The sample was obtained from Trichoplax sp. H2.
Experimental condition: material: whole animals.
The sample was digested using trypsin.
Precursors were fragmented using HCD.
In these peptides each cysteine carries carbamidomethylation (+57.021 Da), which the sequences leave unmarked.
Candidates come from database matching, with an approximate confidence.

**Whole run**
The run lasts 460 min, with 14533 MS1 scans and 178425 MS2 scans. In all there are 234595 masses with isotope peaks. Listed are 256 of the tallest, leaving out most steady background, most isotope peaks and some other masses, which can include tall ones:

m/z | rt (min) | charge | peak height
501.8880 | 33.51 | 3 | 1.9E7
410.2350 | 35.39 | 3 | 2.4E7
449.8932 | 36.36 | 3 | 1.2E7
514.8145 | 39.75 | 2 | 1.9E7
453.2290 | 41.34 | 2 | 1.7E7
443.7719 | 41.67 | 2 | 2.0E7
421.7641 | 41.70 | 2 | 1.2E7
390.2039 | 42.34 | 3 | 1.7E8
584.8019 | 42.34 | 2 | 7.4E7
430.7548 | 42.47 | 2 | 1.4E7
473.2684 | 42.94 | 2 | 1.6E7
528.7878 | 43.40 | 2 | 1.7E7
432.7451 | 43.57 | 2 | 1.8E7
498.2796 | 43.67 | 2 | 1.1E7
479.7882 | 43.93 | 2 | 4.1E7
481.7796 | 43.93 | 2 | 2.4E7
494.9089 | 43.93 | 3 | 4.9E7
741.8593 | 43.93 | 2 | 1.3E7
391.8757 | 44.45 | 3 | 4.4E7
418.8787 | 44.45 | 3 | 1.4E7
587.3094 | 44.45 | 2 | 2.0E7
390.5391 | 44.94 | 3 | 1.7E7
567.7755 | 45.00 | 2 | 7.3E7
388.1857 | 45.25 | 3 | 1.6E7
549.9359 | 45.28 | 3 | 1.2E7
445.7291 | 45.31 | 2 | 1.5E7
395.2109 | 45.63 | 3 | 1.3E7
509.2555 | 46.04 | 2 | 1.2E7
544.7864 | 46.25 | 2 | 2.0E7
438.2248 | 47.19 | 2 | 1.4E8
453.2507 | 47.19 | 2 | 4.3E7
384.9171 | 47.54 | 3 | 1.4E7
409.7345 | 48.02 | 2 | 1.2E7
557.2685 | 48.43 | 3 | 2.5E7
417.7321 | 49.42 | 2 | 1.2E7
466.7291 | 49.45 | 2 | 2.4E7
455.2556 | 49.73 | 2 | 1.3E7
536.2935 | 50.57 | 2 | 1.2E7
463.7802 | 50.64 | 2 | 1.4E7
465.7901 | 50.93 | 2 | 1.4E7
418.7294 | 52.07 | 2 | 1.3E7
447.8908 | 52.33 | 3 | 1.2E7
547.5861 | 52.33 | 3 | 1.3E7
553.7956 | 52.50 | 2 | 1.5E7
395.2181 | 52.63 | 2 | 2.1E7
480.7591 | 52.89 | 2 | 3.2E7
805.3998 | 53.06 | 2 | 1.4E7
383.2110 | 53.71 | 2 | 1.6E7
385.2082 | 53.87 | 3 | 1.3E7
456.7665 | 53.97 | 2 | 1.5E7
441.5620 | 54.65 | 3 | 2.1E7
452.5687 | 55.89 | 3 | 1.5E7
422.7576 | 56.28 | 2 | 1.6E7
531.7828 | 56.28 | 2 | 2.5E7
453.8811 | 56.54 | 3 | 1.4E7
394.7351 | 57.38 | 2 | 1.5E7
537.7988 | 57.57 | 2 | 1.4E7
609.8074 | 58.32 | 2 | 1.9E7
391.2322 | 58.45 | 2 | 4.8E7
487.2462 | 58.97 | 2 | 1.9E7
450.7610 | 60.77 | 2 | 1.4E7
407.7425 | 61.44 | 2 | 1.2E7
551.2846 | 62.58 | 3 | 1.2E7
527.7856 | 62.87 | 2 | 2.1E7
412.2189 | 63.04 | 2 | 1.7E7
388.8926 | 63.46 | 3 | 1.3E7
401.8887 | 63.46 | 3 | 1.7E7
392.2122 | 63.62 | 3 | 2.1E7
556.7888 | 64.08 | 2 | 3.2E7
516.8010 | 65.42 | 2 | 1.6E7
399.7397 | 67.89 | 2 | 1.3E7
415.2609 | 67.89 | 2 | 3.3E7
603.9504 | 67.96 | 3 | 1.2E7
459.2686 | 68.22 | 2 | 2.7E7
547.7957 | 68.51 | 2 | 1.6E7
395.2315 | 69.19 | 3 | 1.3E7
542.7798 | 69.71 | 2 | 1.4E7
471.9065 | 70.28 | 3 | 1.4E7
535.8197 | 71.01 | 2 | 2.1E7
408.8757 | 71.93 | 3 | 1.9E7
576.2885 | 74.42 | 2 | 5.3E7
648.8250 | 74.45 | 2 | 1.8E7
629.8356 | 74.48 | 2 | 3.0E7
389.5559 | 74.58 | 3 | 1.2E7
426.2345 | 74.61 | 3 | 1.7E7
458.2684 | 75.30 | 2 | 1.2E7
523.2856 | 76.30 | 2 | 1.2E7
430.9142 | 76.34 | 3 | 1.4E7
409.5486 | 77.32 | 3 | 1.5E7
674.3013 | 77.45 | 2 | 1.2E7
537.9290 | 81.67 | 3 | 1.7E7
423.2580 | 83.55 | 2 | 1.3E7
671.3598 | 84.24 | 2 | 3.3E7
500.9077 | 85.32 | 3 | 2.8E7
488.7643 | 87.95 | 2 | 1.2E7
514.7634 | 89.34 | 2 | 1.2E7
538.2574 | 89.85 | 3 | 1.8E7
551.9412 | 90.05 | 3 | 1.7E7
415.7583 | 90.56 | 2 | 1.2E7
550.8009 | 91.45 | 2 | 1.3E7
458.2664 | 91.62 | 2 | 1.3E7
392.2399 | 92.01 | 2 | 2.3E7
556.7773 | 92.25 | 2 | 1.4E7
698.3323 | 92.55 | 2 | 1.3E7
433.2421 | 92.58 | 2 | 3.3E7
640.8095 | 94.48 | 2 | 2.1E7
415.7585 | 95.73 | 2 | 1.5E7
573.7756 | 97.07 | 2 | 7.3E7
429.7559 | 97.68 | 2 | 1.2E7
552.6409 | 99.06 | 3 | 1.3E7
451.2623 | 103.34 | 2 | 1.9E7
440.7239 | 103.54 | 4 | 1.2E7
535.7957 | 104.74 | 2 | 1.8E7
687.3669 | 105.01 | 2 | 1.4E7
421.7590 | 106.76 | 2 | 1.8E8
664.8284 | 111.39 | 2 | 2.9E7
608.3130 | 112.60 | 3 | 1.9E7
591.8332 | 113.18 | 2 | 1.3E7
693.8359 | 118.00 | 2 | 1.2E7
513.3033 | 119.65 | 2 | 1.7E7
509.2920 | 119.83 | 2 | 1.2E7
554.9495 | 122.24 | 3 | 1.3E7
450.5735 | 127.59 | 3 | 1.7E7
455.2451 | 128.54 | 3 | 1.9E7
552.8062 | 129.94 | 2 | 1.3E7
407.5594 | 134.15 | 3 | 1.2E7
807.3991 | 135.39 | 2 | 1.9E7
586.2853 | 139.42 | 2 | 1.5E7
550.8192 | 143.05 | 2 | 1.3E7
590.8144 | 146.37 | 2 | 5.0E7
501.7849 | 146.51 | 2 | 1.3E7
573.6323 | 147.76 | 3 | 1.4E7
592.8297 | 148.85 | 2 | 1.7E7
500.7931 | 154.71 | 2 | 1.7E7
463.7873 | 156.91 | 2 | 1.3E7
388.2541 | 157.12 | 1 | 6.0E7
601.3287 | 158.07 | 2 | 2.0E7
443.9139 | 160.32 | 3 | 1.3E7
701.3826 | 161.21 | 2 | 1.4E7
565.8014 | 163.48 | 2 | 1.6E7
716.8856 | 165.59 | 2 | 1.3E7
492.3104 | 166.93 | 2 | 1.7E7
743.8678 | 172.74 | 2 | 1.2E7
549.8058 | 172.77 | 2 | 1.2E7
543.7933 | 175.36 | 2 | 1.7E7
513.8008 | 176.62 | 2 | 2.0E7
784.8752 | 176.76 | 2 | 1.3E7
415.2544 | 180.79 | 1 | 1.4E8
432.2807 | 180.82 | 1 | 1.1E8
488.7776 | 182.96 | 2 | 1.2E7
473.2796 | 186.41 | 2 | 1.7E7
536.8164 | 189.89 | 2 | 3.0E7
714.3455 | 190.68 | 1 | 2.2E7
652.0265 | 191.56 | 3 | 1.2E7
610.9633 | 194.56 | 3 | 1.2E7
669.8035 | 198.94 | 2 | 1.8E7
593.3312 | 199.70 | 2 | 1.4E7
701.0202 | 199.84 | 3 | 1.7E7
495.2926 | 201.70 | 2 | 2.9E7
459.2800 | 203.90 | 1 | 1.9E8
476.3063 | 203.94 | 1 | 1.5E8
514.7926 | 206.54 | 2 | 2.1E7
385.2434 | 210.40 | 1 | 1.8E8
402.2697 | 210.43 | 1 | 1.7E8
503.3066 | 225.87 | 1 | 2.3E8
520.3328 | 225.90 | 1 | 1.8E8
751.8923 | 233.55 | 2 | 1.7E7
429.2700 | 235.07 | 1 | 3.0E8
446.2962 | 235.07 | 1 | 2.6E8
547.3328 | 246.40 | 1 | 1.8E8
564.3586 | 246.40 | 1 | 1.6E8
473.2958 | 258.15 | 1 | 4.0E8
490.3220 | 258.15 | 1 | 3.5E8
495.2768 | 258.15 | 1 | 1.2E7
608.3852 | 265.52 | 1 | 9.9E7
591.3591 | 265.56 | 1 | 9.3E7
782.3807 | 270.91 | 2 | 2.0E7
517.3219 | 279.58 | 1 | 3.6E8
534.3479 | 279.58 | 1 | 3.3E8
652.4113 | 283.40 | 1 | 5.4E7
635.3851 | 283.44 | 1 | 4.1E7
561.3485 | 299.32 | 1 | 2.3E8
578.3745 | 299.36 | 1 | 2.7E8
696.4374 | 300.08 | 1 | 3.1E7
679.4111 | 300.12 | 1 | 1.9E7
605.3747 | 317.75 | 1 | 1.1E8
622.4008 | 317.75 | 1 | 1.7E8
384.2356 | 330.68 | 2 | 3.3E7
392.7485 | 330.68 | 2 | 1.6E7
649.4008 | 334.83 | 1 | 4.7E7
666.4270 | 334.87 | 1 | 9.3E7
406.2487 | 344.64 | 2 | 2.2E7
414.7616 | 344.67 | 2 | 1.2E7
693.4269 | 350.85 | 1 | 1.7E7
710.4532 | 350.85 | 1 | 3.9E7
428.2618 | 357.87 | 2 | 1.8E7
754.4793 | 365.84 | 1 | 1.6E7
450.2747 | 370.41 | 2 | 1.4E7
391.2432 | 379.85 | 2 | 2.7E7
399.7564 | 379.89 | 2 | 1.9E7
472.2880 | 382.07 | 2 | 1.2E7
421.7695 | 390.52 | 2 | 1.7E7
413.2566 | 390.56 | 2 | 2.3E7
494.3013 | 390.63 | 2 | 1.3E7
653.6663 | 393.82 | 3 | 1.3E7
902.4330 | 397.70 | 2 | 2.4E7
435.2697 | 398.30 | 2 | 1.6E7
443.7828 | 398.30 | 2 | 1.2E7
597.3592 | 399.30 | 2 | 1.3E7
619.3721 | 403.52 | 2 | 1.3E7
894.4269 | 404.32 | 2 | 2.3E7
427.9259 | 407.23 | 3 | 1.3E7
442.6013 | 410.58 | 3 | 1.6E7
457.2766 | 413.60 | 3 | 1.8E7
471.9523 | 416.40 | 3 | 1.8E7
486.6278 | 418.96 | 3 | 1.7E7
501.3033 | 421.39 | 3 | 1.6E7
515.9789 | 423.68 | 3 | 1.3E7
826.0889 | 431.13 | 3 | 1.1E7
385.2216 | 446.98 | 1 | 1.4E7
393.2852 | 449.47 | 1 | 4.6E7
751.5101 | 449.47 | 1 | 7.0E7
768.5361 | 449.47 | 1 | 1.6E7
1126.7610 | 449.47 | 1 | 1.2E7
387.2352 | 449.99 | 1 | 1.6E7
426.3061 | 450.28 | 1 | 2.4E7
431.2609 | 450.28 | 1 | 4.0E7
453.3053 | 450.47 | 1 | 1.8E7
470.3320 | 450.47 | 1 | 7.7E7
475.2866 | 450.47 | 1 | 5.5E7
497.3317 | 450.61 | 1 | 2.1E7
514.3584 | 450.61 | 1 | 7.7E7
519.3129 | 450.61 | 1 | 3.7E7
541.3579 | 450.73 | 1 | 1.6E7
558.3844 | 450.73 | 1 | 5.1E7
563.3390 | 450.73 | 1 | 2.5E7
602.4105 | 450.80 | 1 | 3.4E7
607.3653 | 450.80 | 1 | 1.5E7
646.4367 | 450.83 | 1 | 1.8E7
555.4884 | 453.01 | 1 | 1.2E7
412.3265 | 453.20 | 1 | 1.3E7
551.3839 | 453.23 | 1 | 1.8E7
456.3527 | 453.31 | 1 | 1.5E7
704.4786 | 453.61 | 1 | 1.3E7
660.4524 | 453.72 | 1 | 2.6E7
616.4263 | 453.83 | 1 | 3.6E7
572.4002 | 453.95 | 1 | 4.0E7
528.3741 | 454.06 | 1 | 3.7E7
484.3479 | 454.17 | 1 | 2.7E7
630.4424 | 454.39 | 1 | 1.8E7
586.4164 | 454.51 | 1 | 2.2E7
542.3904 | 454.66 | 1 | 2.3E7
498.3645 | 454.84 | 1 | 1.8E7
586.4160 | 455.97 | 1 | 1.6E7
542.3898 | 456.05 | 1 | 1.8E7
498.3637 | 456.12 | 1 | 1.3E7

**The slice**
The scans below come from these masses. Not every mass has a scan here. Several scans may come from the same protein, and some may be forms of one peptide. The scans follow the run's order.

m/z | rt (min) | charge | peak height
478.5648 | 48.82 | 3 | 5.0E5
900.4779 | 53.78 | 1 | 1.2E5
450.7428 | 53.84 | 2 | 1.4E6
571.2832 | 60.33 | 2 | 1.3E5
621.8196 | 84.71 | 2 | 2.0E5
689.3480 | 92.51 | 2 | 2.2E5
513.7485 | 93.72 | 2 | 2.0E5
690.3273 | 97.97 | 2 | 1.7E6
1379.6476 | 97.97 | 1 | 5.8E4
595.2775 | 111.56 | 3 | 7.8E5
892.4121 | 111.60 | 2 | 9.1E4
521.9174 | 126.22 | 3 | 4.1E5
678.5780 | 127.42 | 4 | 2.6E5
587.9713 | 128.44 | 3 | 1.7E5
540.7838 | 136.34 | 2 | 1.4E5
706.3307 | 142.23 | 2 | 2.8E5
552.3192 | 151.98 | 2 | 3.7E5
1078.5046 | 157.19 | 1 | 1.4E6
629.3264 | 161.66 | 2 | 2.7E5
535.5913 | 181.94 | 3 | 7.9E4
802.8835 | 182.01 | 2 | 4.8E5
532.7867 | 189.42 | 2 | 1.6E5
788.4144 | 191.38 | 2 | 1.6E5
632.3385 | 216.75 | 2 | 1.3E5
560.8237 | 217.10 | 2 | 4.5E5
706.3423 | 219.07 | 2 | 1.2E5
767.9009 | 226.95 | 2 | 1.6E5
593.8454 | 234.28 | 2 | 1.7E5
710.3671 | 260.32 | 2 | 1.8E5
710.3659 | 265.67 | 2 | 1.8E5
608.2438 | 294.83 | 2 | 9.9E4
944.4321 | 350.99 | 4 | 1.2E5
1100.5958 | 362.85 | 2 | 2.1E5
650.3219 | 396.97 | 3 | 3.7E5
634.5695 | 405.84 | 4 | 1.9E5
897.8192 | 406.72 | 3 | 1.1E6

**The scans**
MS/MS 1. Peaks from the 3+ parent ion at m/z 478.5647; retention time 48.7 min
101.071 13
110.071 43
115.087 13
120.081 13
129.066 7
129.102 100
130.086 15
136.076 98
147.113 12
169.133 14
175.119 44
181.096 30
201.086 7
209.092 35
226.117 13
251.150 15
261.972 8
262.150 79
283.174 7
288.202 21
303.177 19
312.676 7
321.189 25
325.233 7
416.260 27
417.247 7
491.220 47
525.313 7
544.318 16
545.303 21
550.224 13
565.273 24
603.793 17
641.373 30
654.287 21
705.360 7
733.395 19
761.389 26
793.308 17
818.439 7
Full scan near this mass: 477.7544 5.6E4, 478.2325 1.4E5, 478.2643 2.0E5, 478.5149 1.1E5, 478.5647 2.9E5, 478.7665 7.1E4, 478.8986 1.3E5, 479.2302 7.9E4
Peptide call: YRDDQDPQLQR
ID confidence: 99%
Ion assignments:
101.07  Q immonium
136.08  Y immonium
175.12  y1
303.18  y2
312.68  y5-NH3²⁺
321.19  y5²⁺
416.26  y3
544.32  y4
550.22  b4
641.37  y5
793.31  b6

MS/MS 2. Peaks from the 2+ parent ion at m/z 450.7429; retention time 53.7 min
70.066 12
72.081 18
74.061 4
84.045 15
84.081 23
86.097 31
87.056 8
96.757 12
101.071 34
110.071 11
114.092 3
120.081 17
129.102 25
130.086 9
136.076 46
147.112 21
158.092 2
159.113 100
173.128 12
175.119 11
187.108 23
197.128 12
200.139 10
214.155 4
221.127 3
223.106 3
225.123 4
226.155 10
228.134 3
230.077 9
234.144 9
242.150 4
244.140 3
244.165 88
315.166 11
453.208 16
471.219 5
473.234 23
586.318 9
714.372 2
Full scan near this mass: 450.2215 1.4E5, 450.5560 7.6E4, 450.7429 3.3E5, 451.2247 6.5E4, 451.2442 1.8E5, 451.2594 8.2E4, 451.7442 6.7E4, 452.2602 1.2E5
Peptide call: SVQIGGDPK
ID confidence: 99%
Ion assignments:
70.07  P immonium
72.08  V immonium
84.05  Q-NH3 immonium
84.08  K-NH3 immonium
86.10  L/I immonium
101.07  Q immonium
129.10  y1-H2O
130.09  y1-NH3
147.11  y1
159.11  a2
187.11  b2
200.14  int. VQ-CO
214.16  int. QI-CO
226.16  y2-H2O
228.13  int. VQ
230.08  int. GGD
242.15  int. QI
244.17  y2
315.17  b3
473.23  y5
586.32  y6
714.37  y7

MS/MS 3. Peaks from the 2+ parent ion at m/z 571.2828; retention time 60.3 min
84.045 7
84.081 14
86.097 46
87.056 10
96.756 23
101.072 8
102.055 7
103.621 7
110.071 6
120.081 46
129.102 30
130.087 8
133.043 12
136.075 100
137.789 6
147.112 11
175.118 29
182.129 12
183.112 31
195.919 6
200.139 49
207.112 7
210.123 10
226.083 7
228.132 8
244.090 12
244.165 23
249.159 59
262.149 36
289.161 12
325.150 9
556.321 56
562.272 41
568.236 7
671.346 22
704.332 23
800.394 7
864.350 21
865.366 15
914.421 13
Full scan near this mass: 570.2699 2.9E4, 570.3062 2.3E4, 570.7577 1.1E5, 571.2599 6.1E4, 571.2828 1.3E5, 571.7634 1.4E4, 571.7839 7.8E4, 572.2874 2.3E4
Peptide call: QVNEDGPLNR
ID confidence: 99%
Ion assignments:
84.05  E-H2O immonium
86.10  L/I immonium
87.06  N immonium
101.07  a1
102.06  E immonium
175.12  y1
200.14  a2
210.12  b2-H2O
228.13  b2
289.16  y2
325.15  b3-NH3
556.32  y5
562.27  parent-H2O²⁺
568.24  b5-H2O
671.35  y6
800.39  y7
914.42  y8

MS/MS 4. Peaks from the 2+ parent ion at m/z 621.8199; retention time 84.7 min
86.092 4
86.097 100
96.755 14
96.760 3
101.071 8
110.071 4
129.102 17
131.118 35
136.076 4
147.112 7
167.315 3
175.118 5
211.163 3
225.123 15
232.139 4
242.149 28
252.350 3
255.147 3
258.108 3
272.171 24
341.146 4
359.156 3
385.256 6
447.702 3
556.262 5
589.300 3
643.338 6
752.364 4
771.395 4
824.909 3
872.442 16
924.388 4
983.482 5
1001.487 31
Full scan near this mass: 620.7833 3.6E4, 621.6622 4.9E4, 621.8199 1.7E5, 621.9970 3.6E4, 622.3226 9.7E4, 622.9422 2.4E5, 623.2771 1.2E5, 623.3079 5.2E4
Peptide call: IQETQEELPR
ID confidence: 99%
Ion assignments:
86.10  L/I immonium
101.07  Q immonium
175.12  y1
225.12  b2-NH3
242.15  b2
255.15  y2-NH3
258.11  int. QE
272.17  y2
341.15  int. QET-H2O
359.16  int. QET
385.26  y3
643.34  y5
771.40  y6
872.44  y7
983.48  y8-H2O
1001.49  y8

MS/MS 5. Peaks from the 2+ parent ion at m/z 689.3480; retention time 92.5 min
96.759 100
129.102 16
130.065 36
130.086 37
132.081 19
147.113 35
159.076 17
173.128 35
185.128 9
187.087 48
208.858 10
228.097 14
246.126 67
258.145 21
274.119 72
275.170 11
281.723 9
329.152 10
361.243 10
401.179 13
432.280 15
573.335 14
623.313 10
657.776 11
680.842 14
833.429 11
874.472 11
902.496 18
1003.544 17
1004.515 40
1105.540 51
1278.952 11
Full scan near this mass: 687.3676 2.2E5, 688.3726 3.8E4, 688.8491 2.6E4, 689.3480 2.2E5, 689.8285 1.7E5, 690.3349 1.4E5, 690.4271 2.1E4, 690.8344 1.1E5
Peptide call: TGSETTDLNAIQK
ID confidence: 99%
Ion assignments:
129.10  y1-H2O
130.09  y1-NH3
147.11  y1
159.08  b2
228.10  b3-H2O
258.15  y2-NH3
275.17  y2
573.34  y5
680.84  parent-NH3²⁺
902.50  y8
1003.54  y9

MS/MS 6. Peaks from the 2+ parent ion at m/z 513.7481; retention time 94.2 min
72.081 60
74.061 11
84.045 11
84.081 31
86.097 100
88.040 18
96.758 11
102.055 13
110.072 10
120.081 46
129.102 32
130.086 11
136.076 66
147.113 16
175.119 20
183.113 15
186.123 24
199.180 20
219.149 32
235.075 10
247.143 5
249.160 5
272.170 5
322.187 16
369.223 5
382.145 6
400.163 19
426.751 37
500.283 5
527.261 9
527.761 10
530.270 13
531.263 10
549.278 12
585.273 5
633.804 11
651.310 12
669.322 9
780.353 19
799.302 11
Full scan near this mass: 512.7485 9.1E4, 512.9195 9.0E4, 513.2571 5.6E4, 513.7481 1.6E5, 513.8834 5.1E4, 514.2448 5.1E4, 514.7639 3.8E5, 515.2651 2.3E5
Peptide call: FVEEYSPR
ID confidence: 95%
Ion assignments:
72.08  V immonium
84.05  E-H2O immonium
102.06  E immonium
120.08  F immonium
136.08  Y immonium
175.12  y1
219.15  a2
247.14  b2
272.17  y2
651.31  y5
780.35  y6

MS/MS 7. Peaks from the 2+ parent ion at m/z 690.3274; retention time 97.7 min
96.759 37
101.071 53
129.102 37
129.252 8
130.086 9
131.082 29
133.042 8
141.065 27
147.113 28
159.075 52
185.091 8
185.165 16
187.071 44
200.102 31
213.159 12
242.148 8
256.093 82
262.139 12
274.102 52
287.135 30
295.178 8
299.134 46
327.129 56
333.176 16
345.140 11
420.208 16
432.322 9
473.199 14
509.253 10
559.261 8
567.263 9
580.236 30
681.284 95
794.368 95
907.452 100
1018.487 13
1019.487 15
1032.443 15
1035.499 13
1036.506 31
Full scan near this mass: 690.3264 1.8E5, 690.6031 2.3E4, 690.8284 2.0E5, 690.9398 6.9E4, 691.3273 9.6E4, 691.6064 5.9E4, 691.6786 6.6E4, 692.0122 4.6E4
Peptide call: ADSAQLITCSADK
ID confidence: 99%
Ion assignments:
101.07  Q immonium
129.10  y1-H2O
130.09  y1-NH3
133.04  C(cam) immonium
147.11  y1
159.08  a2
187.07  b2
200.10  int. AQ
242.15  int. QL
256.09  b3-H2O
262.14  y2
274.10  b3
287.14  int. SAQ
327.13  b4-H2O
333.18  y3
345.14  b4
420.21  y4
473.20  b5
509.25  y9-H2O²⁺
580.24  y5
681.28  y6
794.37  y7
907.45  y8
1018.49  y9-NH3
1019.49  y9-NH3+i

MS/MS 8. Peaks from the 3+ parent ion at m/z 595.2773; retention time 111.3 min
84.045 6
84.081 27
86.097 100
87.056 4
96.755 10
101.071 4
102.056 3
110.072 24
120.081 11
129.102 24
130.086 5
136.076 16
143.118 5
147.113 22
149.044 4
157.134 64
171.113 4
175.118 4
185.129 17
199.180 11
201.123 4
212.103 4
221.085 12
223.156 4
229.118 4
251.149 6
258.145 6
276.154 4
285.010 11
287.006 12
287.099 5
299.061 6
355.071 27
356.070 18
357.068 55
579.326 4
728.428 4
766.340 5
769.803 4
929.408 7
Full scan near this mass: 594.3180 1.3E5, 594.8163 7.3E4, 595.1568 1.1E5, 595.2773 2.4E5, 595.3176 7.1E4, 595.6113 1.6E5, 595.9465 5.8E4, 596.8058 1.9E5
Peptide call: ALDGIDGNVYCSKDEK
ID confidence: 90%
Ion assignments:
84.05  E-H2O immonium
84.08  K-NH3 immonium
86.10  L/I immonium
87.06  N immonium
102.06  E immonium
129.10  y1-H2O
130.09  y1-NH3
136.08  Y immonium
143.12  int. GI-CO
147.11  y1
157.13  a2
171.11  int. GI
185.13  b2
201.12  int. LD-CO
229.12  int. LD
258.15  y2-H2O
276.15  y2
287.10  int. DGN
766.34  y6
929.41  y7

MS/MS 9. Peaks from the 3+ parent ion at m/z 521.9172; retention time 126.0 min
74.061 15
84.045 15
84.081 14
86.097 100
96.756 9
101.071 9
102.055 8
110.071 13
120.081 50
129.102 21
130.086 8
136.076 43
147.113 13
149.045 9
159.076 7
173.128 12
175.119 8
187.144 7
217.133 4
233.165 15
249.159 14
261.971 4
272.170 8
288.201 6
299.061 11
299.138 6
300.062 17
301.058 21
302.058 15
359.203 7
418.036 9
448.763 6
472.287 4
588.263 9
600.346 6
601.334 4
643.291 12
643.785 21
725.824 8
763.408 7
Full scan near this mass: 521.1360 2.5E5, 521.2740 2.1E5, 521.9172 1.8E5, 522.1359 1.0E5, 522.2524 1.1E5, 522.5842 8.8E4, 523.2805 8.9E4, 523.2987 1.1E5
Peptide call: IFQCDHYQLSPR
ID confidence: 99%
Ion assignments:
84.05  Q-NH3 immonium
86.10  L/I immonium
101.07  Q immonium
110.07  H immonium
120.08  F immonium
136.08  Y immonium
175.12  y1
233.17  a2
272.17  y2
359.20  y3
472.29  y4
588.26  y9²⁺
600.35  y5
643.29  y10-H2O²⁺
643.79  y10-NH3²⁺
725.82  y11²⁺
763.41  y6

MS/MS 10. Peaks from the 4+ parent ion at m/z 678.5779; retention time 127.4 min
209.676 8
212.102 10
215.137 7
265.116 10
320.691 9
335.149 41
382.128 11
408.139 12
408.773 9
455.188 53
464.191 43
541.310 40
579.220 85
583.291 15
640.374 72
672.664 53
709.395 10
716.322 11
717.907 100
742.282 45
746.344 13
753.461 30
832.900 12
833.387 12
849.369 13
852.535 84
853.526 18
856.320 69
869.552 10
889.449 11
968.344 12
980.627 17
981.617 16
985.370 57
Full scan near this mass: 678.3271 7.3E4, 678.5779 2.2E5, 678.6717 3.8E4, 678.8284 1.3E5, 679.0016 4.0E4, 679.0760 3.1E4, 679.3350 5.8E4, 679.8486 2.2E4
Peptide call: RPTSVVLVKPNQDYQENYDECR picked at isotope +1
ID confidence: 99%
Ion assignments:
212.10  int. PN
320.69  b6²⁺
335.15  y2
408.14  int. YDE
455.19  int. PNQD
464.19  y3
541.31  b5
579.22  y4
640.37  b6
709.40  b13-NH3²⁺
717.91  b13²⁺
742.28  y5
753.46  b7
852.54  b8
856.32  y6
968.34  y7-NH3
980.63  b9
985.37  y7

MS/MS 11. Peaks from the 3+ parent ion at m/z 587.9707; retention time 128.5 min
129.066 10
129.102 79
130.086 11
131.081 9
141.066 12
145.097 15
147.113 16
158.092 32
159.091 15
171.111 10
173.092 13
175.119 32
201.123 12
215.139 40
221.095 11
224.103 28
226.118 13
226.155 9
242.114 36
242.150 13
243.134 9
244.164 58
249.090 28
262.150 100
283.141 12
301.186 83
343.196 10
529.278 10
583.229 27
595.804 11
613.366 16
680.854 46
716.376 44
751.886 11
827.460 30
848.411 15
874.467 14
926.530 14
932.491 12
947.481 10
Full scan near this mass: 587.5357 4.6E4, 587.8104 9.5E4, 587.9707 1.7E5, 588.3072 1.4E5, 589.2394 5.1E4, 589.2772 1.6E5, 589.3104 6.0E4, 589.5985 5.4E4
Peptide call: ASTAAGLTAAVVKDEDSR
ID confidence: 90%
Ion assignments:
131.08  a2
141.07  b2-H2O
158.09  y1-NH3
175.12  y1
242.11  b3-H2O
242.15  int. AGL
262.15  y2
343.20  int. VKD
595.80  y11²⁺
680.85  y13²⁺
716.38  y14²⁺
751.89  y15²⁺
848.41  y7
947.48  y8
Looks chimeric with: M[Oxidation]TVDVAQLPGK, charge 2, m/z 587.81; its peaks: y1 147.11, b2 249.09, y3 301.19, y6 613.37, y8 827.46, y9 926.53

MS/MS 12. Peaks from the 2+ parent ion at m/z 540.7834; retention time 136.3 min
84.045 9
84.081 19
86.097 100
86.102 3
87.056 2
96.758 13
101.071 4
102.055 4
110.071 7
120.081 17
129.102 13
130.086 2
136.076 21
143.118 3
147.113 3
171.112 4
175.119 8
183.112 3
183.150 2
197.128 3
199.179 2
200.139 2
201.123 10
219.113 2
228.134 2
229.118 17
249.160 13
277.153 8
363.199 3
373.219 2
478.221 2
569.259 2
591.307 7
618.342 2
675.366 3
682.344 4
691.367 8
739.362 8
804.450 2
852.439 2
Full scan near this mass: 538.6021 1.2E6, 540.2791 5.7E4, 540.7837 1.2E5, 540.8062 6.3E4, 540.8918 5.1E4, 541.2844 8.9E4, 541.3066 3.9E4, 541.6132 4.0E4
Peptide call: IDLGLSSM[Oxidation]TK
ID confidence: 99%
Ion assignments:
84.08  K-NH3 immonium
86.10  L/I immonium
129.10  y1-H2O
130.09  y1-NH3
143.12  int. LG-CO
147.11  y1
171.11  int. LG
201.12  a2
229.12  b2
569.26  y5
618.34  y6-CH4SO
675.37  y7-CH4SO
682.34  y6
739.36  y7

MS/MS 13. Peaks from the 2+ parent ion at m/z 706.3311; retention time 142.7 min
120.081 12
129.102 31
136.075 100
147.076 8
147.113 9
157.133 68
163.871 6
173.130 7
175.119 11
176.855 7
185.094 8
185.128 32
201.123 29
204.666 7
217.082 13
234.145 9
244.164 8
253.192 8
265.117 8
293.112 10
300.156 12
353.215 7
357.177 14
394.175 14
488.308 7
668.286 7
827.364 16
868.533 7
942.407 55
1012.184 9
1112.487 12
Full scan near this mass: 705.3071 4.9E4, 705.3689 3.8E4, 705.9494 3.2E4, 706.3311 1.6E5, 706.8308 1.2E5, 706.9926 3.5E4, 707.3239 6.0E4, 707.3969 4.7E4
Relative to scan 8, the neutral mass is about 372.16 Da lighter. Recurring here: scan 8's b2 and y1. Moved by the same mass: that scan's y6 to 394.18 (y3 here).
Peptide call: ALDGIDGNVYCSK
ID confidence: 99%
Ion assignments:
129.10  y1-H2O
136.08  Y immonium
147.11  y1
157.13  a2
185.13  b2
234.15  y2
300.16  b3
357.18  b4
394.18  y3
827.36  y7
942.41  y8

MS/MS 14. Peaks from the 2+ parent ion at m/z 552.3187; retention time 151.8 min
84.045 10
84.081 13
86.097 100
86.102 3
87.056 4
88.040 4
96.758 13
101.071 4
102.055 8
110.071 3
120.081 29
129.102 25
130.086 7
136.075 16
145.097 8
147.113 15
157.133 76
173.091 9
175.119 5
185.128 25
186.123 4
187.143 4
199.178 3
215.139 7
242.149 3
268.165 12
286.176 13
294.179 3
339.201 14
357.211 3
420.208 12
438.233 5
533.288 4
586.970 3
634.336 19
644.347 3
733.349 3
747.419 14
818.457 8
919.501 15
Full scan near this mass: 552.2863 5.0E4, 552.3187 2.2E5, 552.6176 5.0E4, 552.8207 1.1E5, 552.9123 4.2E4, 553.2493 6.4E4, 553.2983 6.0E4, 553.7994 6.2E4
Peptide call: AITAITLSADK
ID confidence: 99%
Ion assignments:
84.08  K-NH3 immonium
86.10  L/I immonium
88.04  D immonium
129.10  y1-H2O
130.09  y1-NH3
145.10  int. TA-CO
147.11  y1
157.13  a2
173.09  int. TA
185.13  b2
187.14  int. IT-CO
215.14  int. IT
268.17  b3-H2O
286.18  b3
339.20  b4-H2O
357.21  b4
420.21  y4
533.29  y5
634.34  y6
747.42  y7
818.46  y8
919.50  y9

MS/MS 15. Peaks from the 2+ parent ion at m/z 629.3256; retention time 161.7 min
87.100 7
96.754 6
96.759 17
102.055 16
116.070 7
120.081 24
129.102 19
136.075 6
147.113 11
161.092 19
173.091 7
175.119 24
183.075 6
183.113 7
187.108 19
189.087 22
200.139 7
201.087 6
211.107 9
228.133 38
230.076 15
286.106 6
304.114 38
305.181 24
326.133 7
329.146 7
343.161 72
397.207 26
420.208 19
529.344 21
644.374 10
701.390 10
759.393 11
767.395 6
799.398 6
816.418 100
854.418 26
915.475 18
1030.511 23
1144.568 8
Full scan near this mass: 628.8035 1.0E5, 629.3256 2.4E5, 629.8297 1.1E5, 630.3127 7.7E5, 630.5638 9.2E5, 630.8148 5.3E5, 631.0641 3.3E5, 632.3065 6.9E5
Peptide call: INDVGDDLLQR
ID confidence: 99%
Ion assignments:
175.12  y1
200.14  a2
211.11  b2-NH3
228.13  b2
230.08  int. ND
326.13  b3-NH3
329.15  int. NDV
343.16  b3
529.34  y4
644.37  y5
759.39  y6
799.40  y7-NH3
816.42  y7
915.48  y8
1030.51  y9
1144.57  y10

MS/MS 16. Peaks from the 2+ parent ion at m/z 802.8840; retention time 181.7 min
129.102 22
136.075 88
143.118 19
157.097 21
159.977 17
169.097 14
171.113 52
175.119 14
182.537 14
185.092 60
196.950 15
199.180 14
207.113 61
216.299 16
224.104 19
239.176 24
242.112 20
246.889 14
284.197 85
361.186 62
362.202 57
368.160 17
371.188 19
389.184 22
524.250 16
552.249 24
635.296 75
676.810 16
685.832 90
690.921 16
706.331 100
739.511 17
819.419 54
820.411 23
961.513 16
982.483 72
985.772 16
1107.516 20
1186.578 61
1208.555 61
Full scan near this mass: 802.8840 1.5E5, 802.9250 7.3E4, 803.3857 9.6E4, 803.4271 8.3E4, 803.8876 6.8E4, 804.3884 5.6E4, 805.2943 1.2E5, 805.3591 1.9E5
Peptide call: YAPSGFYIASADTGGK
ID confidence: 90%
Ion assignments:
129.10  y1-H2O
136.08  Y immonium
157.10  int. PS-CO
169.10  int. AP
185.09  int. PS
207.11  a2
224.10  int. PSG-H2O
242.11  int. PSG
362.20  y4
368.16  int. GFY
389.18  int. PSGF
635.30  y7
685.83  y14²⁺
706.33  y8
819.42  y9
982.48  y10
1186.58  y12

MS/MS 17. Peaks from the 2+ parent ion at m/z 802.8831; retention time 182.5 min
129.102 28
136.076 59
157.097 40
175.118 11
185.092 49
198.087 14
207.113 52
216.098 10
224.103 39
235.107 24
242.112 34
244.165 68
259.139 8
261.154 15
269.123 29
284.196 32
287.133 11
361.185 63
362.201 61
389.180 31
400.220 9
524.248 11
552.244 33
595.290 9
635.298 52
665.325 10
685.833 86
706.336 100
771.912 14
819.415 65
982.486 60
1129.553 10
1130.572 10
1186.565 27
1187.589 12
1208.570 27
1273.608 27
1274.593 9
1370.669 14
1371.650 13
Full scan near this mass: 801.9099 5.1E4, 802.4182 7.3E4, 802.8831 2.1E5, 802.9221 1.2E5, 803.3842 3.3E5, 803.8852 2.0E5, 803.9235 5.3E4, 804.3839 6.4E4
The same precursor as scan 16. The peaks in common include that scan's y4, y7, y8, y9, y10, y12 and y14²⁺.
Peptide call: YAPSGFYIASADTGGK
ID confidence: 99%
Ion assignments:
129.10  y1-H2O
136.08  Y immonium
157.10  int. PS-CO
185.09  int. PS
198.09  int. TGG-H2O
207.11  a2
216.10  int. TGG
224.10  int. PSG-H2O
235.11  b2
242.11  int. PSG
261.15  y3
362.20  y4
389.18  int. PSGF
552.24  int. PSGFY
635.30  y7
665.33  int. PSGFYI
685.83  y14²⁺
706.34  y8
819.42  y9
982.49  y10
1129.55  y11
1186.57  y12
1273.61  y13
1370.67  y14

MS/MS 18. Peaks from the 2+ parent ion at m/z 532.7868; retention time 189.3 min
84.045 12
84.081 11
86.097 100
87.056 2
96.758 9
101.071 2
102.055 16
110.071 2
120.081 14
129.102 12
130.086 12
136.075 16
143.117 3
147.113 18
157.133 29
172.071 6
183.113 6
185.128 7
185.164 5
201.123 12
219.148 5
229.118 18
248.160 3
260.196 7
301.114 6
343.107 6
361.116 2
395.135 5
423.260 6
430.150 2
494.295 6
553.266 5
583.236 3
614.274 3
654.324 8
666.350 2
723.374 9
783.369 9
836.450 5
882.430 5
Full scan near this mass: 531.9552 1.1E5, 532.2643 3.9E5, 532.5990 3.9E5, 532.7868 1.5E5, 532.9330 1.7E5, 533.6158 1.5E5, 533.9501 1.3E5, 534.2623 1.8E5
Relative to scan 12, this peptide measures about 15.99 Da lighter. The peaks in common include that scan's b2 and y1. Shifted by that mass: scan 12's y5 to 553.27, y6 to 666.35, y7 to 723.37.
Peptide call: IDLGLSSMTK
ID confidence: 99%
Ion assignments:
84.08  K-NH3 immonium
86.10  L/I immonium
129.10  y1-H2O
130.09  y1-NH3
147.11  y1
201.12  a2
229.12  b2
248.16  y2
494.30  b5-H2O
553.27  y5
666.35  y6
723.37  y7
836.45  y8

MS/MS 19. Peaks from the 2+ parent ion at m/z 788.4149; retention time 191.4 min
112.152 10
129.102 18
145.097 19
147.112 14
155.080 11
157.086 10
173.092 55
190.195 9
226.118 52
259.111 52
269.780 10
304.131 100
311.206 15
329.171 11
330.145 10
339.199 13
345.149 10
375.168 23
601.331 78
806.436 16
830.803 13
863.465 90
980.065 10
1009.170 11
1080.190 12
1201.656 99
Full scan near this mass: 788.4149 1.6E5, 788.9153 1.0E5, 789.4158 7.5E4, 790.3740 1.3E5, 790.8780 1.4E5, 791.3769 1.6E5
Peptide call: TAMAPGAIGPYSQALK
ID confidence: 90%
Ion assignments:
129.10  y1-H2O
145.10  a2
147.11  y1
155.08  b2-H2O
173.09  b2
226.12  int. APG
304.13  b3
339.20  int. PGAI
375.17  b4
601.33  y12²⁺
806.44  y7
863.47  y8
1201.66  y12

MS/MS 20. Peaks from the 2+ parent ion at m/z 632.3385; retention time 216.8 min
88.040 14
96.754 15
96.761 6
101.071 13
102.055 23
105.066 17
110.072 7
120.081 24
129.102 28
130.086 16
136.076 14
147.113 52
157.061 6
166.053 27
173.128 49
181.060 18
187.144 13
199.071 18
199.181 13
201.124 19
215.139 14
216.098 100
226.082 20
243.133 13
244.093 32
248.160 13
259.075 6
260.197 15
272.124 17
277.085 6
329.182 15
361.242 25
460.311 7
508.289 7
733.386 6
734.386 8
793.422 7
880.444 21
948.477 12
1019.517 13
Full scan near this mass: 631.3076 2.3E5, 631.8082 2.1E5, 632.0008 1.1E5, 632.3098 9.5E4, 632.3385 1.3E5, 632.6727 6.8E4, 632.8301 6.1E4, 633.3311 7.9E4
Peptide call: TVVGNPSYWLK
ID confidence: 70%
Ion assignments:
129.10  y1-H2O
130.09  y1-NH3
136.08  Y immonium
147.11  y1
173.13  a2
201.12  b2
260.20  y2
793.42  y6

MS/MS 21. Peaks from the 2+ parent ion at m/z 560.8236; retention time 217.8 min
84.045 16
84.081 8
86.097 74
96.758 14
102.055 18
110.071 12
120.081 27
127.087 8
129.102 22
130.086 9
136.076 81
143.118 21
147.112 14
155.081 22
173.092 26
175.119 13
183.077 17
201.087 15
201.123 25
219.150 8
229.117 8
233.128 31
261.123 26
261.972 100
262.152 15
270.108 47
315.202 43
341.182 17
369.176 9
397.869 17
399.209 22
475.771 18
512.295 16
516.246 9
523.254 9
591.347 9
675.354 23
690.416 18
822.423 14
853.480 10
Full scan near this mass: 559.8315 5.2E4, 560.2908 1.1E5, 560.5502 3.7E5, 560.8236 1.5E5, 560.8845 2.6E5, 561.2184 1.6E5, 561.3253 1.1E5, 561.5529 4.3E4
Peptide call: GLPYVYIPAK
ID confidence: 99%
Ion assignments:
84.08  K-NH3 immonium
86.10  L/I immonium
129.10  y1-H2O
130.09  y1-NH3
136.08  Y immonium
143.12  a2
147.11  y1
201.12  y2-NH3
315.20  y3
475.77  y8²⁺
523.25  int. PYVY
591.35  y5
675.35  b6-H2O
690.42  y6
853.48  y7

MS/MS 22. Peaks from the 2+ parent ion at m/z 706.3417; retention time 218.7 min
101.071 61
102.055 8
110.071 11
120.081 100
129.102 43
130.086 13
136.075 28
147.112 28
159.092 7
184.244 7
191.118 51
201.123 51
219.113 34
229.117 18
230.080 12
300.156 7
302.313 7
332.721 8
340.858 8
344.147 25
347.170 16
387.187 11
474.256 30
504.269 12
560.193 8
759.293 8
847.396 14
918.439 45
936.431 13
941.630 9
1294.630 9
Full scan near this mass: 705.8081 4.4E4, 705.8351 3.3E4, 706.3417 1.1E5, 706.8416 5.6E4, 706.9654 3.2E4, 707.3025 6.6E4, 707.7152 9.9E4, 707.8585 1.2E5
Peptide call: AFQFADDIVEEK
ID confidence: 99%
Ion assignments:
101.07  Q immonium
102.06  E immonium
120.08  F immonium
129.10  y1-H2O
130.09  y1-NH3
147.11  y1
191.12  a2
201.12  int. DI-CO
219.11  b2
229.12  int. DI
344.15  int. DDI
347.17  b3
387.19  y3-H2O
504.27  y4
847.40  y7
918.44  y8

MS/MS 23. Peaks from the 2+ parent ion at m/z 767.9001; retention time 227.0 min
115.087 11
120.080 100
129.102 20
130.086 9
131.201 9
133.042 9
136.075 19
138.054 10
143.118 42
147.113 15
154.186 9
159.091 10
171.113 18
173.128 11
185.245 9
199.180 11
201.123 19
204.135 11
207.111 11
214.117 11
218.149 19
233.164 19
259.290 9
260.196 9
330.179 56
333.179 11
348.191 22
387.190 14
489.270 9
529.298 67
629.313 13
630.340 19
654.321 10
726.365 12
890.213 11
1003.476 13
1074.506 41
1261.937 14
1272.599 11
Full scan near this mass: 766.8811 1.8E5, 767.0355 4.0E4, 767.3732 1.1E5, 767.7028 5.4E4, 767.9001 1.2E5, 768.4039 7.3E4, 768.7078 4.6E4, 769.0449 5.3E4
Peptide call: LSFLACNVTPVDAK
ID confidence: 99%
Ion assignments:
120.08  F immonium
129.10  y1-H2O
130.09  y1-NH3
133.04  C(cam) immonium
147.11  y1
173.13  a2
201.12  b2
214.12  int. NV
218.15  y2
330.18  b3-H2O
333.18  y3
348.19  b3
529.30  y5
630.34  y6
1003.48  y9
1074.51  y10

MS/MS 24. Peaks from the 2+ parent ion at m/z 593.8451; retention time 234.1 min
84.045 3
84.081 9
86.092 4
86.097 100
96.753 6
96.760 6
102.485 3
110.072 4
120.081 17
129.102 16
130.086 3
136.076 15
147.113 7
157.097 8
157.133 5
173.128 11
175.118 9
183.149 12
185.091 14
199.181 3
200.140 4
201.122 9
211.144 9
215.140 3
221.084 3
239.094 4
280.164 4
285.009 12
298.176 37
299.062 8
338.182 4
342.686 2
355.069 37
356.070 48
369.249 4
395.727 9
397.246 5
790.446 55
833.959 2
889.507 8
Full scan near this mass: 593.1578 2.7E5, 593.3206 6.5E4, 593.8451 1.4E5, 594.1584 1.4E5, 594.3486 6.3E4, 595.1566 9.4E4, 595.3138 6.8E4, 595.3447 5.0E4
Peptide call: SPIVPLIEYR
ID confidence: 99%
Ion assignments:
84.05  E-H2O immonium
86.10  L/I immonium
136.08  Y immonium
157.10  a2
175.12  y1
183.15  int. PI-CO
185.09  b2
211.14  int. PI
280.16  b3-H2O
298.18  b3
338.18  y2
369.25  a4
395.73  y6²⁺
397.25  b4
790.45  y6
889.51  y7

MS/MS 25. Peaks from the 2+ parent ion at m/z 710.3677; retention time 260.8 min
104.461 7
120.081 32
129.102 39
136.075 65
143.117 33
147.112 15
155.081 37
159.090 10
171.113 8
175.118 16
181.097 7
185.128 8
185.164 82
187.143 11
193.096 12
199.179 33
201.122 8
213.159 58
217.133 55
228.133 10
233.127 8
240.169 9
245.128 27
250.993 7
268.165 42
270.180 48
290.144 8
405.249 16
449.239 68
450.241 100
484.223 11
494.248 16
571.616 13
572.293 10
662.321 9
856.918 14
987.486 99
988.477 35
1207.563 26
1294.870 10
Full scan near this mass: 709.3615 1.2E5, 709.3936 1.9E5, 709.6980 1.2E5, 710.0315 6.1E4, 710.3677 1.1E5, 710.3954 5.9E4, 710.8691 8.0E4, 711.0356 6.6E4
Peptide call: IVGYPLDSVWDR
ID confidence: 99%
Ion assignments:
136.08  Y immonium
159.09  W immonium
175.12  y1
185.16  a2
213.16  b2
270.18  b3
290.14  y2
494.25  y8²⁺
662.32  y5
987.49  y8
1207.56  y10

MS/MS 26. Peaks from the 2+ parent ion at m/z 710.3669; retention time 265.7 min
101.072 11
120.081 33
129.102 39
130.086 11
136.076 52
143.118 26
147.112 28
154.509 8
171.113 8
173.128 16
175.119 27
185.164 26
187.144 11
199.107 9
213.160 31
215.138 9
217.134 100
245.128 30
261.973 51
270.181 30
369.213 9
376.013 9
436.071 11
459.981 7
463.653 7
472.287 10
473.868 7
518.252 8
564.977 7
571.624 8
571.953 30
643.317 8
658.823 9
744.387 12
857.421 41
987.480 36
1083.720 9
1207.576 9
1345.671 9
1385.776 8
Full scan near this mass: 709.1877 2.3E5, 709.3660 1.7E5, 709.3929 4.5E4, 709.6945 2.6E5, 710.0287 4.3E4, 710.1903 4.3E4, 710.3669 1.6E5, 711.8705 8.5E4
The same precursor as scan 25, but 5 min later. Recurring here: scan 25's b2, b3, y1, y8 and y10.
Peptide call: IVGYPLDSVWDR
ID confidence: 90%
Ion assignments:
136.08  Y immonium
175.12  y1
185.16  a2
213.16  b2
270.18  b3
987.48  y8
1207.58  y10

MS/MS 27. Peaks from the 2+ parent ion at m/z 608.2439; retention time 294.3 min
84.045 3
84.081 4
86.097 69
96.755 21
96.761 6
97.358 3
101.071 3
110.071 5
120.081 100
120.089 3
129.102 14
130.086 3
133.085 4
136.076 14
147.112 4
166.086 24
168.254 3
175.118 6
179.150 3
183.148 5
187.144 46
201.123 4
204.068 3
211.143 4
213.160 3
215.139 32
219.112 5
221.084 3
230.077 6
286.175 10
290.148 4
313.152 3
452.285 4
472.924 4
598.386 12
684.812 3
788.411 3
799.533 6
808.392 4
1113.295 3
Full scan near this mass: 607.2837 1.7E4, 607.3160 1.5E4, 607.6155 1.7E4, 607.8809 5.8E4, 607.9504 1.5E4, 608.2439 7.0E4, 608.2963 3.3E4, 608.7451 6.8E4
Peptide call: unknown

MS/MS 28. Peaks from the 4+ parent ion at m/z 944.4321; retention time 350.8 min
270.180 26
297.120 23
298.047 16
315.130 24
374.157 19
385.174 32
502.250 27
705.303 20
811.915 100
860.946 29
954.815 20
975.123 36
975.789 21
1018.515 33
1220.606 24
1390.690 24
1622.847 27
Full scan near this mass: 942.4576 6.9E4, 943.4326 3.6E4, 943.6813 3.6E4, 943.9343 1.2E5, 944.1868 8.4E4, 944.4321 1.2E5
Peptide call: no peptide assigned

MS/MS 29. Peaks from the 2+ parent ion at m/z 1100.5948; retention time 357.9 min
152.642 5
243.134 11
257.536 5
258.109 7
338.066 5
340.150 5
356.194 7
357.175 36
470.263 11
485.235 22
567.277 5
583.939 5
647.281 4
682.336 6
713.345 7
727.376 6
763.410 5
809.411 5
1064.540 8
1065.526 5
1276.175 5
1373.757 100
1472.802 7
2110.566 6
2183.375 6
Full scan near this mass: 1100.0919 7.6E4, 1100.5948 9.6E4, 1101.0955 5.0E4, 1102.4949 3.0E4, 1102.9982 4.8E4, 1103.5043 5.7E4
Peptide call: unassigned

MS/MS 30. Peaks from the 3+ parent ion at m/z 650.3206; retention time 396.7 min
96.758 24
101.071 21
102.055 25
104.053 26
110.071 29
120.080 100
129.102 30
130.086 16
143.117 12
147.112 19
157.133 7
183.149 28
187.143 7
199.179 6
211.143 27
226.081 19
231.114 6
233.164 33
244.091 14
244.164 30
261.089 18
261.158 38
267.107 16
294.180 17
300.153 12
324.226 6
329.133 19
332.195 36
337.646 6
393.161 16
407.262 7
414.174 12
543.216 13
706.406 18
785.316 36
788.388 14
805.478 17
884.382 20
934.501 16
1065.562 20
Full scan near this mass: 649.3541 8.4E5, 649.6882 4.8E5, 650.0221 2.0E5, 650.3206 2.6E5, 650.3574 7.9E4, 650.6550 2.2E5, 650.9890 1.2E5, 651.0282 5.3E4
Peptide call: HEFENQVMEVGEILFK
ID confidence: 99%
Ion assignments:
101.07  Q immonium
102.06  E immonium
104.05  M immonium
110.07  H immonium
120.08  F immonium
129.10  y1-H2O
130.09  y1-NH3
147.11  y1
226.08  int. EN-H2O
231.11  int. VM
233.16  int. LF-CO
244.09  int. EN
261.09  int. ME
261.16  int. LF
267.11  b2
294.18  y2
300.15  int. GEI
329.13  b5²⁺
393.16  b6²⁺
407.26  y3
414.17  b3
543.22  b4
706.41  y6
785.32  b6
805.48  y7
884.38  b7
1065.56  y9

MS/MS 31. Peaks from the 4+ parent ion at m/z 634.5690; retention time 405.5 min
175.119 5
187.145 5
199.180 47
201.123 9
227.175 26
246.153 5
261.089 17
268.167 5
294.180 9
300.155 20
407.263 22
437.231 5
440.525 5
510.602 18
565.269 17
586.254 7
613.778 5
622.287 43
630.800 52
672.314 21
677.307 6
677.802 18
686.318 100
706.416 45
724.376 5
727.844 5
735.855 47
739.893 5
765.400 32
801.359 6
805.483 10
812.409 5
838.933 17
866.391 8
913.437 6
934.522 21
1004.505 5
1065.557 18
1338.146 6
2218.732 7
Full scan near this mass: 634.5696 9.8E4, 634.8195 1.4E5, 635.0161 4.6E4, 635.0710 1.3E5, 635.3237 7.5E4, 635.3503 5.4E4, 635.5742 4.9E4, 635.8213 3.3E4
Against scan 30, the neutral mass is about 586.31 Da heavier. The peaks in common include scan 30's y2, y3, y6, y7 and y9. Moved by the same mass, divided by the ion's charge: scan 30's b5²⁺ to 622.29 (b10²⁺ here), b6²⁺ to 686.32 (b11²⁺ here).
Peptide call: SITERHEFENQVMEVGEILFK
ID confidence: 99%
Ion assignments:
199.18  int. IL-CO
201.12  b2
227.18  int. IL
261.09  int. ME
294.18  y2
300.16  int. GEI
407.26  y3
565.27  b9²⁺
613.78  b10-NH3²⁺
622.29  b10²⁺
677.31  b11-H2O²⁺
677.80  b11-NH3²⁺
686.32  b11²⁺
706.42  y6
724.38  b6
735.86  b12²⁺
801.36  b13²⁺
805.48  y7
934.52  y8
1065.56  y9

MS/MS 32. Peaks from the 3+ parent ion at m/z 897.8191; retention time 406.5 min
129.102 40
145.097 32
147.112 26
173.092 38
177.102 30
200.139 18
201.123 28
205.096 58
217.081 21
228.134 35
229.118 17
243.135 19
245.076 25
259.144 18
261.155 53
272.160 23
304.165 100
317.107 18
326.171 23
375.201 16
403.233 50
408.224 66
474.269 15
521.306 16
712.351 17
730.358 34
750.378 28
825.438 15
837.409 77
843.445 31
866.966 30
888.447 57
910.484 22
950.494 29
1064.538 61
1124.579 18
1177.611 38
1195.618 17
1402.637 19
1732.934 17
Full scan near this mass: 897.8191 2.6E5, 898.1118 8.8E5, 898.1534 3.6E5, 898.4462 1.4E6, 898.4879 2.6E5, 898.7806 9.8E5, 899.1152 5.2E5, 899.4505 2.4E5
Peptide call: GFVVIAGDISPIDVIAHVPILCEEK
ID confidence: 90%
Ion assignments:
129.10  y1-H2O
147.11  y1
177.10  a2
205.10  b2
304.17  b3
326.17  int. PID
403.23  b4
866.97  y15²⁺
888.45  y7
910.48  y16²⁺
1124.58  y9
1177.61  y10-H2O
1195.62  y10
1732.93  y15
Looks chimeric with: TAVSELEIADEEDIINLSNDIFNK, charge 3, m/z 898.11; its peaks: b2 173.09, y2 261.16, b3 272.16, y3 408.22, y4 521.31, b7 730.36, y6 750.38, y7 837.41, b8 843.45, y8 950.49, y9 1064.54

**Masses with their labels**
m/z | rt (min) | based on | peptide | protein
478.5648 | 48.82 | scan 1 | YRDDQDPQLQR | ADAM10 endopeptidase (B3RL71)
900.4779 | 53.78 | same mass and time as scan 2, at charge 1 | SVQIGGDPK | Uncharacterized protein (B3S079)
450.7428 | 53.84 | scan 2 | SVQIGGDPK | Uncharacterized protein (B3S079)
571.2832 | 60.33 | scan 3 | QVNEDGPLNR | ADAM10 endopeptidase (B3RL71)
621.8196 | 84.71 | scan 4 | IQETQEELPR | DNA replication licensing factor MCM6 (B3S8M6)
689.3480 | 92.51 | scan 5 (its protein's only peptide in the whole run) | TGSETTDLNAIQK | K Homology domain-containing protein (B3S7U0) (rests on one peptide)
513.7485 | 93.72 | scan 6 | FVEEYSPR | DNA replication licensing factor MCM6 (B3S8M6)
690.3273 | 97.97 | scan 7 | ADSAQLITCSADK | Uncharacterized protein (B3S079)
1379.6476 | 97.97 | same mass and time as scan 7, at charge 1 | ADSAQLITCSADK | Uncharacterized protein (B3S079)
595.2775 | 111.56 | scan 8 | ALDGIDGNVYCSKDEK | thiopurine S-methyltransferase (B3S8Z9)
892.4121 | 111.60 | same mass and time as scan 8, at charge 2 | ALDGIDGNVYCSKDEK | thiopurine S-methyltransferase (B3S8Z9)
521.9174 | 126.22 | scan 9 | IFQCDHYQLSPR | thiopurine S-methyltransferase (B3S8Z9)
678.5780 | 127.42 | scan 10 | RPTSVVLVKPNQDYQENYDECR picked at isotope +1 | H/ACA ribonucleoprotein complex subunit 2 (B3S3H1)
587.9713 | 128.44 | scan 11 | ASTAAGLTAAVVKDEDSR | DNA replication licensing factor MCM6 (B3S8M6)
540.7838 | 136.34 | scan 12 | IDLGLSSM[Oxidation]TK | H/ACA ribonucleoprotein complex subunit 2 (B3S3H1)
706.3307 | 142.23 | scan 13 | ALDGIDGNVYCSK | thiopurine S-methyltransferase (B3S8Z9)
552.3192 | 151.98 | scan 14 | AITAITLSADK | Uncharacterized protein (B3S079)
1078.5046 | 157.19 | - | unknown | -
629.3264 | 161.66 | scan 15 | INDVGDDLLQR | Uncharacterized protein (B3RJ78)
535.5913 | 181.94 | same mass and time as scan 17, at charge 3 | YAPSGFYIASADTGGK | Uncharacterized protein (B3S079)
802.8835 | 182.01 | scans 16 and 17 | YAPSGFYIASADTGGK | Uncharacterized protein (B3S079)
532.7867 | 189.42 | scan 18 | IDLGLSSMTK | H/ACA ribonucleoprotein complex subunit 2 (B3S3H1)
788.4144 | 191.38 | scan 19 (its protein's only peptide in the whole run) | TAMAPGAIGPYSQALK | 2-iminobutanoate/2-iminopropanoate deaminase (B3S2N3) (rests on one peptide)
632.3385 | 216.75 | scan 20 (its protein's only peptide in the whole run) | TVVGNPSYWLK (uncertain) | Extracellular Endonuclease subunit A domain-containing protein (B3S3W2), if the peptide is right (rests on one peptide)
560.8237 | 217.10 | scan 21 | GLPYVYIPAK | H/ACA ribonucleoprotein complex subunit 2 (B3S3H1)
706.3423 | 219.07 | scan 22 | AFQFADDIVEEK | Uncharacterized protein (B3RJ78)
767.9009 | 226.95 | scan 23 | LSFLACNVTPVDAK | DNA replication licensing factor MCM6 (B3S8M6)
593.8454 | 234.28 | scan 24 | SPIVPLIEYR | Uncharacterized protein (B3RJ78)
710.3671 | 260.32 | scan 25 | IVGYPLDSVWDR | thiopurine S-methyltransferase (B3S8Z9)
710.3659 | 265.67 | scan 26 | IVGYPLDSVWDR | thiopurine S-methyltransferase (B3S8Z9)
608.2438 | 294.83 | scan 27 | unknown | -
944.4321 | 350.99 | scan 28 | unknown | -
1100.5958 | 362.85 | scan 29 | unknown | -
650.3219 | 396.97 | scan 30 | HEFENQVMEVGEILFK | thiopurine S-methyltransferase (B3S8Z9)
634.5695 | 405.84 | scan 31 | SITERHEFENQVMEVGEILFK | thiopurine S-methyltransferase (B3S8Z9)
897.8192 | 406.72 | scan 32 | GFVVIAGDISPIDVIAHVPILCEEK | H/ACA ribonucleoprotein complex subunit 2 (B3S3H1)

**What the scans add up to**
- Scans 1 and 3: 2 peptides of ADAM10 endopeptidase (TRIADDRAFT_19172, B3RL71, Trichoplax adhaerens). These scans cover residues 641-650 and 718-728 of its 786 residues.
- Scans 2, 7, 14, 16 and 17: 4 peptides of Uncharacterized protein (TRIADDRAFT_57716, B3S079, Trichoplax adhaerens). These scans cover residues 26-34, 72-87, 248-260 and 325-335 of its 353 residues.
- Scans 4, 6, 11 and 23: 4 peptides of DNA replication licensing factor MCM6 (TRIADDRAFT_31010, B3S8M6, Trichoplax adhaerens). These scans cover residues 202-211, 290-303, 402-409 and 417-434 of its 806 residues.
- Scans 8, 9, 13, 25, 26, 30 and 31: 6 peptides of thiopurine S-methyltransferase (TRIADDRAFT_60802, B3S8Z9, Trichoplax adhaerens). These scans cover residues 103-118, 123-146 and 216-236 of its 240 residues.
- Scans 10, 12, 18, 21 and 32: 4 peptides of H/ACA ribonucleoprotein complex subunit 2 (TRIADDRAFT_7686, B3S3H1, Trichoplax adhaerens). These scans cover residues 59-125 of its 131 residues.
- Scans 15, 22 and 24: 3 peptides of Uncharacterized protein (TRIADDRAFT_36897, B3RJ78, Trichoplax adhaerens). These scans cover residues 45-54, 95-105 and 194-205 of its 447 residues.